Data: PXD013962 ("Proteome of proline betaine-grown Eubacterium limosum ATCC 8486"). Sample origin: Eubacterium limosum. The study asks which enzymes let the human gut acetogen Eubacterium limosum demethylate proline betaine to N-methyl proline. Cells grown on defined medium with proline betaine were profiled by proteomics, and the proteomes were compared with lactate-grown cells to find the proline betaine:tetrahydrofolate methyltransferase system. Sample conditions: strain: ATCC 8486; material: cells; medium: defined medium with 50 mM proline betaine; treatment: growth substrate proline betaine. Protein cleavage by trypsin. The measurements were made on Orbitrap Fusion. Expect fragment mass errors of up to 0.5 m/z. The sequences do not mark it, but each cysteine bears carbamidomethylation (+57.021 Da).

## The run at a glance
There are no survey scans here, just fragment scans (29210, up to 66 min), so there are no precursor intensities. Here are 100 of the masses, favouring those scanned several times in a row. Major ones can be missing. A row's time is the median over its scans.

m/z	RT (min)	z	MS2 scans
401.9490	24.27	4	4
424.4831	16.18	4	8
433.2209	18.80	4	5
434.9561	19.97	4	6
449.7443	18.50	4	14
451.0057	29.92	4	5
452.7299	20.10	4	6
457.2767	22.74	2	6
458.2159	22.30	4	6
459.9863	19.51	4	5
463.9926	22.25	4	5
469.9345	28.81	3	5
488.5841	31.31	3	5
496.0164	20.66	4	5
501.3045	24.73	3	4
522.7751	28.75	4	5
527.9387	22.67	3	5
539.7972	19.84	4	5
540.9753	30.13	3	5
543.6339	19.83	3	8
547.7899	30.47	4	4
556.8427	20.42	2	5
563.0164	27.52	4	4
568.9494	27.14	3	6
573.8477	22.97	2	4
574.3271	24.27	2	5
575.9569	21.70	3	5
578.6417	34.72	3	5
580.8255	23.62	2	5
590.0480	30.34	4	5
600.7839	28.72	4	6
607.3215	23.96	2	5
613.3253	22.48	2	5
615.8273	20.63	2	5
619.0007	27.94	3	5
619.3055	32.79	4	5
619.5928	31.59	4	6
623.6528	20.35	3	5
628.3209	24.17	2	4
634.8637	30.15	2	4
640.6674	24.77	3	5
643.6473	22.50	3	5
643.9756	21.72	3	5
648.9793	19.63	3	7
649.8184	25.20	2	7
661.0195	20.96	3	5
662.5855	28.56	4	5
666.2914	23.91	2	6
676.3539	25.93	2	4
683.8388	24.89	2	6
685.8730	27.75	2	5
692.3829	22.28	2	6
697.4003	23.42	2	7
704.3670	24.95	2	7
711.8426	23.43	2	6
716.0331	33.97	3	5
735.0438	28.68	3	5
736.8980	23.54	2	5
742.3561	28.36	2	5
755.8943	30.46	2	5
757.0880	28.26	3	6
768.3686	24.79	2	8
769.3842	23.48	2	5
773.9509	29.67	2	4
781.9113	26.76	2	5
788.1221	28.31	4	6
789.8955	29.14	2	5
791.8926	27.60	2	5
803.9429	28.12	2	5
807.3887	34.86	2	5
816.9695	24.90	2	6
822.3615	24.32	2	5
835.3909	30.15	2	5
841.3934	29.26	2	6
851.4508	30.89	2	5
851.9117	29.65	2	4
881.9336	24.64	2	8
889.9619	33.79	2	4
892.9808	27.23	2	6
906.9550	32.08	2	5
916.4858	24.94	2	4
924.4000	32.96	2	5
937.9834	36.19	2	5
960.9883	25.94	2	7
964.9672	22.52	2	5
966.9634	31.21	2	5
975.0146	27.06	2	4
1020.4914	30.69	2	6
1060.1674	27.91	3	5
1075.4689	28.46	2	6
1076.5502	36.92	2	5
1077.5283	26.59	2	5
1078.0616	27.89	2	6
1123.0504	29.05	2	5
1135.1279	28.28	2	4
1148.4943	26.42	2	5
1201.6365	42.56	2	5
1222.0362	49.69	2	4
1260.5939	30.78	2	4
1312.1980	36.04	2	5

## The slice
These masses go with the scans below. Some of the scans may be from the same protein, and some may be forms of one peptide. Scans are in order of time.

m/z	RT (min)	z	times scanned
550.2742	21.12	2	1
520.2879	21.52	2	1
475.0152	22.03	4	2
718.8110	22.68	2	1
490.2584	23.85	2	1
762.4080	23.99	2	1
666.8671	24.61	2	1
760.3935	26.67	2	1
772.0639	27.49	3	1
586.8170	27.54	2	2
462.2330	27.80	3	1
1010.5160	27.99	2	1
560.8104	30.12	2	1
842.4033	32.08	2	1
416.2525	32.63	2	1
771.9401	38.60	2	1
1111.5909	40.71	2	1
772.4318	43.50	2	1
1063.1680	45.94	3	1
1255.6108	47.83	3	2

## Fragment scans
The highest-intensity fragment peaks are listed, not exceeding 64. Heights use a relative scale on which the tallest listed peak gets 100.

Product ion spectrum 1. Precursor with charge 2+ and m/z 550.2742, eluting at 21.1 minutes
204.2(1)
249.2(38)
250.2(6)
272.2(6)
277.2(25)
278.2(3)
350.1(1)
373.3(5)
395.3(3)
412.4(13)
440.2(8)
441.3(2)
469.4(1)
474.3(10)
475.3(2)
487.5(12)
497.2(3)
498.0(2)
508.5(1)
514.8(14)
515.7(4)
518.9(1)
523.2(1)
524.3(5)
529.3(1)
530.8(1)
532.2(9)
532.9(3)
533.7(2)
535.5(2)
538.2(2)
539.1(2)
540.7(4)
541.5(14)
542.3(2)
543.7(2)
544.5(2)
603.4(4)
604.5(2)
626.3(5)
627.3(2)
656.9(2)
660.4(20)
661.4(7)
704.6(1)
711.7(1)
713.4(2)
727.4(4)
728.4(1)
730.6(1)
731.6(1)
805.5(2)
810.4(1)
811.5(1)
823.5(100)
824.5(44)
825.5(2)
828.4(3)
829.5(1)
Interpretation: YIYGETTPR
Match probability: 0.99
Other possibilities: -
Fragment matches: 249.2: a2, 272.2: y2, 277.2: b2, 373.3: y3, 412.4: y7++ or a3, 440.2: b3, 441.3: b3 iso1, 474.3: y4, 475.3: y4 iso1, 497.2: b4, 541.5: prec-H2O++, 603.4: y5, 604.5: y5 iso1, 626.3: b5, 627.3: b5 iso1, 660.4: y6, 661.4: y6 iso1, 727.4: b6, 728.4: b6 iso1, 823.5: y7, 824.5: y7 iso1, 828.4: b7, 829.5: b7 iso1

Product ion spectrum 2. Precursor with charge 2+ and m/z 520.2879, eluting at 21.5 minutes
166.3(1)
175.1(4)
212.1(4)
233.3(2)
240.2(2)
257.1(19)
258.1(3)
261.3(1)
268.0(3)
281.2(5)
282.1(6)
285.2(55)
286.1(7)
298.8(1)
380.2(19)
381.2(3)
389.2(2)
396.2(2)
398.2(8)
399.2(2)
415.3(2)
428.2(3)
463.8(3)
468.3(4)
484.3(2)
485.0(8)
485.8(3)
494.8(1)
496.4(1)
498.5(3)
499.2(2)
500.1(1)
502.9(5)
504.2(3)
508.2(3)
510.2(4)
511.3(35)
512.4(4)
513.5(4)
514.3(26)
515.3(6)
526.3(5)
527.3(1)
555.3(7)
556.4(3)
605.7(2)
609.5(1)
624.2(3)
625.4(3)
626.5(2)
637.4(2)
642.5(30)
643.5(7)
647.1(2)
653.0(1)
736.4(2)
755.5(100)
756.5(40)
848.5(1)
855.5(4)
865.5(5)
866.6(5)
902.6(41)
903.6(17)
Interpretation: HFLQPIER
Match probability: 0.99
Other possibilities: -
Fragment matches: 175.1: y1, 257.1: a2, 285.2: b2, 380.2: b3-H2O, 398.2: b3, 511.3: prec-H2O++, 514.3: y4, 515.3: y4 iso1, 526.3: b4, 527.3: b4 iso1, 625.4: y5-NH3, 642.5: y5, 643.5: y5 iso1, 736.4: b6, 755.5: y6, 756.5: y6 iso1, 865.5: b7, 902.6: y7, 903.6: y7 iso1

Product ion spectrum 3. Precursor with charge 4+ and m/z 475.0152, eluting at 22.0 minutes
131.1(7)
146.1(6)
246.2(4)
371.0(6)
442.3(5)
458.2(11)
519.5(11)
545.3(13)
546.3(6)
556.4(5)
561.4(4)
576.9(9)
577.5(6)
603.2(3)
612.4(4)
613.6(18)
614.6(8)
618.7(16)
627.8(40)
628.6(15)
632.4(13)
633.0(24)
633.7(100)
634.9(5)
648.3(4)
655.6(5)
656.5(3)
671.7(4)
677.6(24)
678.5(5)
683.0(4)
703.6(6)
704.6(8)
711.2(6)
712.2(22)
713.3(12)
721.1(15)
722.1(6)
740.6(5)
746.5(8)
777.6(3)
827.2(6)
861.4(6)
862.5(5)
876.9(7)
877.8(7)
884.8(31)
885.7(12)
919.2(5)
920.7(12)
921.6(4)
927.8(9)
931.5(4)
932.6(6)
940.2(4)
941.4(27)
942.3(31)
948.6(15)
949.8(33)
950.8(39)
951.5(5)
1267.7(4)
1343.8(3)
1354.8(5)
Interpretation: no reliable match

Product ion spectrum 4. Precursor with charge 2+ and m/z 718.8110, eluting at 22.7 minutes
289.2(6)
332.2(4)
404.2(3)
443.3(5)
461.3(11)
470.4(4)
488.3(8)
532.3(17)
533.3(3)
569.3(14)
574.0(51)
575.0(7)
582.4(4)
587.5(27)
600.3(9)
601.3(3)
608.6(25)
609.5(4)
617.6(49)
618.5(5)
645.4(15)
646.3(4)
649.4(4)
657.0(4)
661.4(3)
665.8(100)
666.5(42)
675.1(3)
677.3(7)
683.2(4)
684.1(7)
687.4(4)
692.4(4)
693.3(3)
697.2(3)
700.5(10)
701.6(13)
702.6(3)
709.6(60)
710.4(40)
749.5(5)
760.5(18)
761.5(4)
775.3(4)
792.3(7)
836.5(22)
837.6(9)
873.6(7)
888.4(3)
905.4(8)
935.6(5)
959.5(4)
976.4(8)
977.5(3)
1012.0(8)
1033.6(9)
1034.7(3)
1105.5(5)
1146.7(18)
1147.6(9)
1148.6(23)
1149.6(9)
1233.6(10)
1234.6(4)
Interpretation: CQDCLDLAEQGK
Match probability: 0.99
Other possibilities: -
Fragment matches: 289.2: b2, 332.2: y3, 404.2: b3, 443.3: y4-H2O, 461.3: y4, 532.3: y5, 533.3: y5 iso1, 645.4: y6, 646.3: y6 iso1, 649.4: a5, 677.3: b5, 709.6: prec-H2O++, 760.5: y7, 761.5: y7 iso1, 775.3: b6-NH3, 792.3: b6, 873.6: y8, 888.4: b7-NH3, 905.4: b7, 959.5: b8-NH3, 976.4: b8, 977.5: b8 iso1, 1033.6: y9, 1034.7: y9 iso1, 1105.5: b9, 1148.6: y10, 1149.6: y10 iso1, 1233.6: b10, 1234.6: b10 iso1

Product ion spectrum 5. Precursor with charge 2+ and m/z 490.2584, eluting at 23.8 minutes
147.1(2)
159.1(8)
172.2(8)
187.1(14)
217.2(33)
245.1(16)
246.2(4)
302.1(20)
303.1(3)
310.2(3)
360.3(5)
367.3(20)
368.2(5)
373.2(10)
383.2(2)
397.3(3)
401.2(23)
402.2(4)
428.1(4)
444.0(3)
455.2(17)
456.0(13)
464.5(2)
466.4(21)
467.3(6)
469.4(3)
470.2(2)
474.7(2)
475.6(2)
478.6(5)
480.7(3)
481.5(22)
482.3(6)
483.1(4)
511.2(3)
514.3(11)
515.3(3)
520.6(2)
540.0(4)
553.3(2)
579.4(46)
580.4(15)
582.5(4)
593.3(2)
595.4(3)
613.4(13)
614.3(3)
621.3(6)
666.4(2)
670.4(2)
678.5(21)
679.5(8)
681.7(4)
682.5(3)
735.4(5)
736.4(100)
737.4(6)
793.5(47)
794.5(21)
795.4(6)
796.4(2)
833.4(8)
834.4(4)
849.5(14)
Interpretation: DADVIVGYK
Match probability: 0.99
Other possibilities: -
Fragment matches: 147.1: y1, 159.1: a2, 187.1: b2, 302.1: b3, 310.2: y2, 367.3: y3, 368.2: y3 iso1, 373.2: a4, 383.2: b4-H2O, 397.3: y7++, 401.2: b4, 402.2: b4 iso1, 466.4: y4, 467.3: y4 iso1, 481.5: prec-H2O++, 514.3: b5, 515.3: b5 iso1, 579.4: y5, 580.4: y5 iso1, 595.4: b6-H2O, 613.4: b6, 614.3: b6 iso1, 670.4: b7, 678.5: y6, 679.5: y6 iso1, 793.5: y7, 794.5: y7 iso1, 833.4: b8, 834.4: b8 iso1

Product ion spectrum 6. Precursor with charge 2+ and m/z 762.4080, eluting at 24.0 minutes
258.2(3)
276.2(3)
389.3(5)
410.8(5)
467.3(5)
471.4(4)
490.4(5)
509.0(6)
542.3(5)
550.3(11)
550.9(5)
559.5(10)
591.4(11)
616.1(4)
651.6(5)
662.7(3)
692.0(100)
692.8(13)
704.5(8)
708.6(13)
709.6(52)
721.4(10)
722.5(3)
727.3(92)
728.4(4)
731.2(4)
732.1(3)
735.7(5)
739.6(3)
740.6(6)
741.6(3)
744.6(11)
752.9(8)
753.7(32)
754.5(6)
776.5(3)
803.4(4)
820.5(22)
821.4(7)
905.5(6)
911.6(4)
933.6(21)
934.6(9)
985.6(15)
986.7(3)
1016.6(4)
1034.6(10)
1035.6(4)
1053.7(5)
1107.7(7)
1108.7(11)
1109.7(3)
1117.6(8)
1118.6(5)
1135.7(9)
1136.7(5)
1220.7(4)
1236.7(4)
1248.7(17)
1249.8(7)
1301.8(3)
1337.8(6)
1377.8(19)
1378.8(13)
Interpretation: RANESYVITTLEK
Match probability: 0.99
Other possibilities: -
Fragment matches: 258.2: y2-H2O, 276.2: y2, 389.3: y3, 471.4: b4, 490.4: y4, 559.5: b10-H2O++, 591.4: y5, 721.4: b6, 722.5: b6 iso1, 753.7: prec-H2O++, 803.4: b7-NH3, 820.5: b7, 821.4: b7 iso1, 905.5: a8, 933.6: b8, 934.6: b8 iso1, 1016.6: b9-H2O, 1034.6: b9, 1053.7: y9, 1107.7: a10, 1117.6: b10-H2O, 1135.7: b10, 1136.7: b10 iso1, 1220.7: a11, 1248.7: b11, 1249.8: b11 iso1, 1377.8: b12, 1378.8: b12 iso1

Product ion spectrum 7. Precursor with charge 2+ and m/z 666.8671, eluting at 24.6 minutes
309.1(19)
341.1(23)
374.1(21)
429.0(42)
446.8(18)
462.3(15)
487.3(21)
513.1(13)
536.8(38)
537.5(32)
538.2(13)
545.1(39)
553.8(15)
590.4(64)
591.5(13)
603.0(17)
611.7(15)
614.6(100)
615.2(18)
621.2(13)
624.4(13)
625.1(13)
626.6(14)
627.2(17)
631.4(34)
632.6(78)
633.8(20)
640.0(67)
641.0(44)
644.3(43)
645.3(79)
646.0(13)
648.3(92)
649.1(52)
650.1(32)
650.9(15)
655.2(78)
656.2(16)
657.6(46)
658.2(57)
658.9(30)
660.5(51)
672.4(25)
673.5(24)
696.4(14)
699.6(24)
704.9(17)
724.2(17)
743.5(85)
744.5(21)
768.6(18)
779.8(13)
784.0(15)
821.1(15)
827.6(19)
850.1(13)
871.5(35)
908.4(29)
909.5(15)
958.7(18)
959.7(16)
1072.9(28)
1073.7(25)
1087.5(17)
Interpretation: FLNSQAGQLGAVK
Match probability: 0.99
Other possibilities: -
Fragment matches: 374.1: y4, 462.3: b4, 487.3: y5, 536.8: y11++, 590.4: b5, 591.5: b5 iso1, 658.2: prec-H2O++, 672.4: y7, 743.5: y8, 744.5: y8 iso1, 871.5: y9, 958.7: y10, 1087.5: b11

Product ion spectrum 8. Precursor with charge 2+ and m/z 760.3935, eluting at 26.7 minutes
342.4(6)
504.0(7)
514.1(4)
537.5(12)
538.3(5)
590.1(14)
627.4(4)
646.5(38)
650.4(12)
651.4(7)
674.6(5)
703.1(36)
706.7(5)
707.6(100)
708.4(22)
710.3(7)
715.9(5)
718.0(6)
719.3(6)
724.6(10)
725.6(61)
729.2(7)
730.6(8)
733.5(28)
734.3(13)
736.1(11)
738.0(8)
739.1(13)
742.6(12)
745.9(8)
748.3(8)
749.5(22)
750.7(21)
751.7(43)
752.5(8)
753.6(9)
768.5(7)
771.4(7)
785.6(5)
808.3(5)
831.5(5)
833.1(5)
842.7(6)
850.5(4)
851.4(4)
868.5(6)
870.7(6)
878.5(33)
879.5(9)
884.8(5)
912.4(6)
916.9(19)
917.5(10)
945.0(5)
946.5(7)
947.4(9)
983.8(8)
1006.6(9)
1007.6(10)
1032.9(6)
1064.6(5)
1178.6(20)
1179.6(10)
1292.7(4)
Interpretation: DLIGDKEVLSSGMR
Match probability: 0.99
Other possibilities: -
Fragment matches: 342.4: b3, 504.0: y9++, 537.5: y5, 538.3: y5 iso1, 590.1: y11++, 646.5: y12++, 650.4: y6, 703.1: y13++, 749.5: y7, 751.7: prec-H2O++, 771.4: b7, 870.7: b8, 878.5: y8, 879.5: y8 iso1, 1006.6: y9, 1178.6: y11, 1179.6: y11 iso1

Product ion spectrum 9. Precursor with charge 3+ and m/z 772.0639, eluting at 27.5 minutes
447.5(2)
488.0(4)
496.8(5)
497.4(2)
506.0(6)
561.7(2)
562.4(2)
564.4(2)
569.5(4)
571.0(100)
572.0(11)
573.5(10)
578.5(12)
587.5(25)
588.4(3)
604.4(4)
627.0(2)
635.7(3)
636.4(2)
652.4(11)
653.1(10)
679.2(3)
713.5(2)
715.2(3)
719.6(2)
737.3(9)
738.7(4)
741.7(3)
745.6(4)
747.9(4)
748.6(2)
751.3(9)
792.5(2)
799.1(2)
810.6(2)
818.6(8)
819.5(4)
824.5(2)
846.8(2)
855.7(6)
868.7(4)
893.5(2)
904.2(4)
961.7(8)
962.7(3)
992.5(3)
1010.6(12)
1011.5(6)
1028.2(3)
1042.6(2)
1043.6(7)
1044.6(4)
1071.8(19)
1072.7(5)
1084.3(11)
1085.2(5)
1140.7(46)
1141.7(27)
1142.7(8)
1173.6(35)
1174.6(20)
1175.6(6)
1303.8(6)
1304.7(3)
Interpretation: unknown

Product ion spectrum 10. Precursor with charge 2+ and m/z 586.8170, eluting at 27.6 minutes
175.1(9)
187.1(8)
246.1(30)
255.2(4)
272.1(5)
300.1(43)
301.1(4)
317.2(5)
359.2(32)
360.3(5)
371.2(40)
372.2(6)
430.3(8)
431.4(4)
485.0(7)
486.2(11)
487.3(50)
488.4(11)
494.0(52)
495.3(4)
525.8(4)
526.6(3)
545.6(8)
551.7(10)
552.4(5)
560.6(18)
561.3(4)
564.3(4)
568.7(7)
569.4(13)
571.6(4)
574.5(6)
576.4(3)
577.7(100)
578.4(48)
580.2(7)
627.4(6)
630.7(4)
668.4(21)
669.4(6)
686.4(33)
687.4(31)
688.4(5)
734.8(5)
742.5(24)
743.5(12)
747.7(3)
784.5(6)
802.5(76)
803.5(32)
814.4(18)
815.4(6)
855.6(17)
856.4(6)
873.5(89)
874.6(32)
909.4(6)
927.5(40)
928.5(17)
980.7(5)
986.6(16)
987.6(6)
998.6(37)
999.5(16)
Interpretation: DALADTVQLAR
Match probability: 0.99
Other possibilities: -
Fragment matches: 175.1: y1, 187.1: b2, 246.1: y2, 272.1: a3, 300.1: b3, 359.2: y3, 360.3: y3 iso1, 371.2: b4, 372.2: b4 iso1, 486.2: b5, 487.3: y4, 488.4: y4 iso1, 494.0: y9++, 569.4: y5-NH3, 577.7: prec-H2O++, 668.4: b7-H2O, 686.4: b7, 687.4: y6, 688.4: y6 iso1, 784.5: y7-H2O, 802.5: y7, 803.5: y7 iso1, 814.4: b8, 815.4: b8 iso1, 855.6: y8-H2O, 873.5: y8, 874.6: y8 iso1, 909.4: b9-H2O, 927.5: b9, 928.5: b9 iso1, 980.7: b10-H2O, 986.6: y9, 987.6: y9 iso1, 998.6: b10, 999.5: b10 iso1

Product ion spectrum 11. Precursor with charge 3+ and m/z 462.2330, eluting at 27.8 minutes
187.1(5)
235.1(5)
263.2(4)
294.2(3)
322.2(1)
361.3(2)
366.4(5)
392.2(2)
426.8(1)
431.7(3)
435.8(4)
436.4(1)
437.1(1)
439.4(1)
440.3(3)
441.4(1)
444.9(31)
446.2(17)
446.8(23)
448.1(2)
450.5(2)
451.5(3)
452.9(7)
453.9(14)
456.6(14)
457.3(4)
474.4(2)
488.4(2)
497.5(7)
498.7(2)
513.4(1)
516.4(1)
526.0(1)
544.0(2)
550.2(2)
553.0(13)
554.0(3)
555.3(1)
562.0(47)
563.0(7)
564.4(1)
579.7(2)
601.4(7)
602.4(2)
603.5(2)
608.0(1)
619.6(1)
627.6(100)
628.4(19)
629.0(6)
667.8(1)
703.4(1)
Interpretation: MMEFDKELLTK
Match probability: 0.99
Other possibilities: -
Fragment matches: 235.1: a2, 263.2: b2, 366.4: y6++, 457.3: y4-NH3, 497.5: y8++, 553.0: y9-H2O++, 562.0: y9++, 627.6: y10++

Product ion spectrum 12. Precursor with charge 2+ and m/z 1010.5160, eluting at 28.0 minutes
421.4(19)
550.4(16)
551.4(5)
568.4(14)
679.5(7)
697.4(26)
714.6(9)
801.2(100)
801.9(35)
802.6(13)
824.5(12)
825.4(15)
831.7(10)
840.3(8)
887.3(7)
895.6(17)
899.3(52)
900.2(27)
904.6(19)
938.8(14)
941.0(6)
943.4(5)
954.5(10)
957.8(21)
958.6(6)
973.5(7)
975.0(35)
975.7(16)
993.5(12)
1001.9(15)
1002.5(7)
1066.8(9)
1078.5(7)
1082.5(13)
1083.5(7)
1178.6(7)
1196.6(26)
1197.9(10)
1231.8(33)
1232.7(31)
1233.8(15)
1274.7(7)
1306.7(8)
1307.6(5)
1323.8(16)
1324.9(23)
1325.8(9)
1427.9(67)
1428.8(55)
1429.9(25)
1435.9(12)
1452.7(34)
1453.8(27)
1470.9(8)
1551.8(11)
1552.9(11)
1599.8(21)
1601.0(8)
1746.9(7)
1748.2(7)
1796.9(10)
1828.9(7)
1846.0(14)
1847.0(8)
Interpretation: LVQQVQQNQEQFEFVR
Match probability: 0.99
Other possibilities: -
Fragment matches: 421.4: y3, 550.4: y4 or b5-H2O, 568.4: b5, 697.4: y5, 824.5: b7, 825.4: y6, 831.7: y13-H2O++, 895.6: y14-H2O++, 904.6: y14++, 954.5: y7, 1001.9: prec-H2O++, 1082.5: y8, 1083.5: y8 iso1, 1196.6: y9, 1306.7: b11-NH3 or y10-H2O, 1323.8: b11, 1324.9: y10, 1325.8: y10 iso1, 1452.7: y11, 1453.8: y11 iso1, 1470.9: b12, 1551.8: y12, 1552.9: y12 iso1, 1599.8: b13, 1601.0: b13 iso1, 1746.9: b14, 1828.9: b15-NH3, 1846.0: b15, 1847.0: b15 iso1

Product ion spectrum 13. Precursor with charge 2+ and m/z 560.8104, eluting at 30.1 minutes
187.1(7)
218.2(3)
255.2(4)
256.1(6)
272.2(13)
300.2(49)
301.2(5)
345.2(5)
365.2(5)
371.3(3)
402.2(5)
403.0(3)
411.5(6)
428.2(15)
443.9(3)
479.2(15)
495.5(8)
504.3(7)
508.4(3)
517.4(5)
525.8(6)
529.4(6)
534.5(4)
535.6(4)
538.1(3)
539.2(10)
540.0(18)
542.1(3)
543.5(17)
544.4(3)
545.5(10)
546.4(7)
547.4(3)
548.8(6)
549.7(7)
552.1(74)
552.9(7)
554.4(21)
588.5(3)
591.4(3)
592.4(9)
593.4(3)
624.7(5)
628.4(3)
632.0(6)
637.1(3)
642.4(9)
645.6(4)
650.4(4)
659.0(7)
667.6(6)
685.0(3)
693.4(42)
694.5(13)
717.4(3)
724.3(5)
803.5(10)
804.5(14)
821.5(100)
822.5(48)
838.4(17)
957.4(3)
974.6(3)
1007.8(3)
Interpretation: LWQTLNFAK
Match probability: 0.99
Other possibilities: -
Fragment matches: 218.2: y2, 272.2: a2, 300.2: b2, 365.2: y3, 428.2: b3, 479.2: y4, 504.3: y8++, 529.4: b4, 552.1: prec-H2O++, 592.4: y5, 593.4: y5 iso1, 642.4: b5, 693.4: y6, 694.5: y6 iso1, 803.5: y7-H2O, 821.5: y7, 822.5: y7 iso1, 957.4: b8-NH3, 974.6: b8

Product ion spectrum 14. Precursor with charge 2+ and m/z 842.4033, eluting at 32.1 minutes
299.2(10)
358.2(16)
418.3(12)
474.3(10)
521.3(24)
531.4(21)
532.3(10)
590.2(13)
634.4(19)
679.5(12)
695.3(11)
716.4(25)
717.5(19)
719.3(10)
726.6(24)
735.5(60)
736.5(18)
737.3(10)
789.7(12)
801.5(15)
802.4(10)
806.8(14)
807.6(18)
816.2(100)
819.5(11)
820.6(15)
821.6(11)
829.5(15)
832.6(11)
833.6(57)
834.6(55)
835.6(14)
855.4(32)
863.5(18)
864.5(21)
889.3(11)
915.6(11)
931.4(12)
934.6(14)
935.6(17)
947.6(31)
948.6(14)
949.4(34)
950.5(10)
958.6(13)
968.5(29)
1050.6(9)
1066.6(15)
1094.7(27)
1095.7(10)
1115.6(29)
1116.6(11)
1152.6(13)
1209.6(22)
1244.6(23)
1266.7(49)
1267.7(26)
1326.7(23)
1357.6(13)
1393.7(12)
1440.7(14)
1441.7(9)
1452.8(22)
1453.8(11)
Interpretation: CAGEGDFIVTLYNPK
Match probability: 0.99
Other possibilities: -
Fragment matches: 358.2: y3, 418.3: b4, 474.3: y8++, 521.3: y4, 590.2: b6, 634.4: y5, 719.3: b7-H2O, 735.5: y6, 736.5: y6 iso1, 833.6: prec-H2O++, 931.4: b9-H2O, 947.6: y8, 948.6: y8 iso1, 949.4: b9, 950.5: b9 iso1, 1050.6: b10, 1094.7: y9, 1095.7: y9 iso1, 1209.6: y10, 1266.7: y11, 1267.7: y11 iso1, 1326.7: b12, 1440.7: b13, 1441.7: b13 iso1, 1452.8: y13, 1453.8: y13 iso1

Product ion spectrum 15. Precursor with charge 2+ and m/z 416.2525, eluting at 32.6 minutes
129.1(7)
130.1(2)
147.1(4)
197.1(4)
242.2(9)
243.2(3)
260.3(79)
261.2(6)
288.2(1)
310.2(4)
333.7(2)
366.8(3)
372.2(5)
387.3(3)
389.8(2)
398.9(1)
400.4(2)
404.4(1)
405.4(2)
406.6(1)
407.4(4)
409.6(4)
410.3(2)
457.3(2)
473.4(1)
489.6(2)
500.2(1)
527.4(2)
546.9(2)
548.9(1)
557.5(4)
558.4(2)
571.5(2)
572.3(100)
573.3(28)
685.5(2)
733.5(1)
Interpretation: unidentified

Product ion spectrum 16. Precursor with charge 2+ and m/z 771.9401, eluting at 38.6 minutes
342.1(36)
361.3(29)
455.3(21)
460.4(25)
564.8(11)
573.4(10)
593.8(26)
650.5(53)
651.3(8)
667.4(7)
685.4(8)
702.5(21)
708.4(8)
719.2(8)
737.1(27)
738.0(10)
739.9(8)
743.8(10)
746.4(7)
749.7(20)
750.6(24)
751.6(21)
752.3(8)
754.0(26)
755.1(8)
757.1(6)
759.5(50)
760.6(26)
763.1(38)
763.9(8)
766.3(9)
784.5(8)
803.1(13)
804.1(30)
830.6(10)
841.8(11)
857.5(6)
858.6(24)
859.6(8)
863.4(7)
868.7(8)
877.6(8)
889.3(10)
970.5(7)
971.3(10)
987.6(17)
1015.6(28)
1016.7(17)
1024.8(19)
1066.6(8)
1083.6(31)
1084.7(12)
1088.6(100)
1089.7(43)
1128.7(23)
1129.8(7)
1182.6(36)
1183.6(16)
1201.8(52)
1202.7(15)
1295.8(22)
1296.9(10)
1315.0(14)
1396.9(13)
Interpretation: NNLITEVGELVLTK
Match probability: 0.99
Other possibilities: -
Fragment matches: 342.1: b3, 361.3: y3, 455.3: b4, 460.4: y4, 573.4: y5, 667.4: b6-H2O, 685.4: b6, 702.5: y6, 759.5: y7, 760.6: y7 iso1, 763.1: prec-H2O++, 784.5: b7, 858.6: y8, 859.6: y8 iso1, 987.6: y9, 1066.6: b10-NH3, 1083.6: b10, 1084.7: b10 iso1, 1088.6: y10, 1089.7: y10 iso1, 1182.6: b11, 1183.6: b11 iso1, 1201.8: y11, 1202.7: y11 iso1, 1295.8: b12, 1296.9: b12 iso1, 1396.9: b13

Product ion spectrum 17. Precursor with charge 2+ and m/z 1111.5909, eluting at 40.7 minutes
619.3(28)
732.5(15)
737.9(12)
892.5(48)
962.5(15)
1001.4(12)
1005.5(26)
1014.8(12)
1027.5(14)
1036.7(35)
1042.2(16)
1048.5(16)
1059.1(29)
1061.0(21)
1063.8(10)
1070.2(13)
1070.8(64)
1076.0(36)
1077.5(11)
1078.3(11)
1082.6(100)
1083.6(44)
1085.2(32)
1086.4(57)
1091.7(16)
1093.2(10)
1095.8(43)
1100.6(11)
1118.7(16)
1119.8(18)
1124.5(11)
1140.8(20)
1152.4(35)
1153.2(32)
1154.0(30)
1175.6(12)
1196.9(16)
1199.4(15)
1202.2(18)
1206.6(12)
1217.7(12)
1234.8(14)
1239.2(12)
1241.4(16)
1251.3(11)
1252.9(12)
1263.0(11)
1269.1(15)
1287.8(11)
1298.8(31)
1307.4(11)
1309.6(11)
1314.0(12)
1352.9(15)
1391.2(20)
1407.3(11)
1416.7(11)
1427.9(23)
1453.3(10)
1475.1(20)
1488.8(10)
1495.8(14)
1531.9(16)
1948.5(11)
Interpretation: IFSIETGNEILLCISSGLQK
Match probability: 0.90
Other possibilities: -
Fragment matches: 619.3: y6, 732.5: y7, 737.9: y13++, 892.5: y8, 1005.5: y9, 1100.6: y10-H2O, 1118.7: y10, 1217.7: b11, 1475.1: y13, 1531.9: y14

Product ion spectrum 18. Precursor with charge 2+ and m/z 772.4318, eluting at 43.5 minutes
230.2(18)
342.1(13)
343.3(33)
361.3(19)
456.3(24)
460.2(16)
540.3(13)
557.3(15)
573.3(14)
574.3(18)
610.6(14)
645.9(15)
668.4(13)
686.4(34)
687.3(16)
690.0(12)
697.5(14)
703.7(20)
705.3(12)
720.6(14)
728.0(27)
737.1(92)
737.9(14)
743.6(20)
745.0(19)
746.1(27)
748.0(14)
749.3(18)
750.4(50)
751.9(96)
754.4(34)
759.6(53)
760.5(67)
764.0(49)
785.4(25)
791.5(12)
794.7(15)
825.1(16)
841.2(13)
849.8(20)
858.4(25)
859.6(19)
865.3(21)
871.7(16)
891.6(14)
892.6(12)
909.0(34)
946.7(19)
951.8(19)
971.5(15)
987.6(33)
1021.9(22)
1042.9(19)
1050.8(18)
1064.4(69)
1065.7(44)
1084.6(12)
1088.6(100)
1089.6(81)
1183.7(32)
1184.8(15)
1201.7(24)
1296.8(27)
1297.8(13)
Compared with scan 16, this peptide measures about 0.98 Da heavier. Shared peaks include that scan's y3, y5, y7, y9, y10 and y11.
Interpretation: NN(deam)LITEVGELVLTK
Match probability: 0.60
Other possibilities: N(deam)NLITEVGELVLTK, probability 0.35
Fragment matches, taking the likeliest candidate: 230.2: b2, 343.3: b3, 361.3: y3, 456.3: b4, 540.3: b5-NH3, 557.3: b5, 573.3: y5, 668.4: b6-H2O, 686.4: b6, 687.3: b6 iso1, 759.6: y7, 785.4: b7, 971.5: b9, 987.6: y9, 1084.6: b10, 1088.6: y10, 1089.6: y10 iso1, 1183.7: b11, 1201.7: y11, 1296.8: b12

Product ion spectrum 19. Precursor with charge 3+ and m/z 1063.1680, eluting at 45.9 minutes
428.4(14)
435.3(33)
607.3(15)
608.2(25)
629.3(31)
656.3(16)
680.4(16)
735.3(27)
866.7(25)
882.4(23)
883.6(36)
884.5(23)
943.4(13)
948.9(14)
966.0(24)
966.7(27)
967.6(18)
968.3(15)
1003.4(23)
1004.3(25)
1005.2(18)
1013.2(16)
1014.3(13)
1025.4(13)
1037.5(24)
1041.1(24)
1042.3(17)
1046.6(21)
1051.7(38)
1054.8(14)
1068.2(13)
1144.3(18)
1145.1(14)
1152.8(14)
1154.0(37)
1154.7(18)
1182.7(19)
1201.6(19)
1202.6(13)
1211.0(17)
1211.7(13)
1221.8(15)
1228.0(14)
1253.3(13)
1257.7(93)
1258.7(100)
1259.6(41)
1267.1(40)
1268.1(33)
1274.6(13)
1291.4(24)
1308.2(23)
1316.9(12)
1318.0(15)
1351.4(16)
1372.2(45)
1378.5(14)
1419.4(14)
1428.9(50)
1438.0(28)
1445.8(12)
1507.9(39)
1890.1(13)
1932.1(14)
Interpretation: NTVLQVIDGLESSIMDNTPDYFQGDPYR
Match probability: 0.90
Other possibilities: -
Fragment matches: 428.4: b4, 435.3: y3, 607.3: y5, 629.3: y10++, 735.3: y6, 882.4: y7, 883.6: b8, 884.5: b8 iso1, 966.0: b18++, 1003.4: y17++, 1068.2: y18++, 1154.0: b21++, 1154.7: a11, 1182.7: b11, 1201.6: y21-H2O++, 1211.0: y21++, 1257.7: y10, 1267.1: y22++, 1291.4: b23++, 1316.9: y23++

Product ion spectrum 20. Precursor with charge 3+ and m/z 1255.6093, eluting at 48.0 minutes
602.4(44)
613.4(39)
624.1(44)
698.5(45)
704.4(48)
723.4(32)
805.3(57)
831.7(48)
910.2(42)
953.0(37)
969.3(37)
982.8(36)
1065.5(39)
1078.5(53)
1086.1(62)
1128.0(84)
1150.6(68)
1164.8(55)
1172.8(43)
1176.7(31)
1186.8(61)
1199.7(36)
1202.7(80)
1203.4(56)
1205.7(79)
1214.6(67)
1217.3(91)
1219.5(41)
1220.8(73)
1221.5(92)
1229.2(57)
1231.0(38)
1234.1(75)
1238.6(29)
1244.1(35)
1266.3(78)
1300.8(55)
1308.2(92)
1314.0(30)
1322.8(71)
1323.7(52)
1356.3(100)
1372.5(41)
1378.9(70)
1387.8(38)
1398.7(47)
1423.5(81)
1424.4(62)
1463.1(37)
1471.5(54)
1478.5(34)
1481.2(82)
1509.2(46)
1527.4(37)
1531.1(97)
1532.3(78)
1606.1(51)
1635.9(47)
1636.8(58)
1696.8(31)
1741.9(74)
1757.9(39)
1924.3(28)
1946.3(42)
Interpretation: unassigned

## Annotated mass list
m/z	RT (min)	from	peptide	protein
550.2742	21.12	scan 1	YIYGETTPR	Phospholipase C/D domain-containing protein (A0AAC9QRM0)
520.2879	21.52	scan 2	HFLQPIER	Phospholipase C/D domain-containing protein (A0AAC9QRM0)
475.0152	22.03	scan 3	unknown	-
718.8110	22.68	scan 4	CQDCLDLAEQGK	cobJ
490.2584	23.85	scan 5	DADVIVGYK	cobJ
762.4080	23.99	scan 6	RANESYVITTLEK	cobJ
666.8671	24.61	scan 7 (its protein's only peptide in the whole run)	FLNSQAGQLGAVK	DUF1836 domain-containing protein (A0AAC9QQR7) (rests on one peptide)
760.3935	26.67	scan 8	DLIGDKEVLSSGMR	cobJ
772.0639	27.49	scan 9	unknown	-
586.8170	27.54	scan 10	DALADTVQLAR	Phospholipase C/D domain-containing protein (A0AAC9QRM0)
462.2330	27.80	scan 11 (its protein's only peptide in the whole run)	MMEFDKELLTK	acoA (rests on one peptide)
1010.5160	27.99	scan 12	LVQQVQQNQEQFEFVR	Uncharacterized protein (A0AAC9QU83)
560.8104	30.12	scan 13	LWQTLNFAK	Uncharacterized protein (A0AAC9QU83)
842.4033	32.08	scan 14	CAGEGDFIVTLYNPK	cobJ
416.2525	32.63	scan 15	unknown	-
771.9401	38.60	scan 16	NNLITEVGELVLTK	Uncharacterized protein (A0AAC9QU83)
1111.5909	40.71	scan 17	IFSIETGNEILLCISSGLQK	Uncharacterized protein (A0AAC9QU83)
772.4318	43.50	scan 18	NN(deam)LITEVGELVLTK (site uncertain)	Uncharacterized protein (A0AAC9QU83)
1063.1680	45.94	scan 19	NTVLQVIDGLESSIMDNTPDYFQGDPYR	Uncharacterized protein (A0AAC9QU83)
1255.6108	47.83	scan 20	unknown	-

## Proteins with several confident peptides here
- Scans 1, 2 and 10: 3 peptides of Phospholipase C/D domain-containing protein (B2M23_02305, A0AAC9QRM0). These scans cover residues 183-191, 196-206 and 217-224 of its 333 residues.
- Scans 4, 5, 6, 8 and 14: 5 peptides of Precorrin-3B C(17)-methyltransferase (cobJ, A0AAC9QUV4). These scans cover residues 28-36, 44-57, 63-74, 151-165 and 198-210 of its 246 residues.
- Scans 12, 13, 16, 17, 18 and 19: 5 peptides of Uncharacterized protein (B2M23_09760, A0AAC9QU83). These scans cover residues 135-162, 416-435, 506-514, 595-608 and 717-732 of its 789 residues.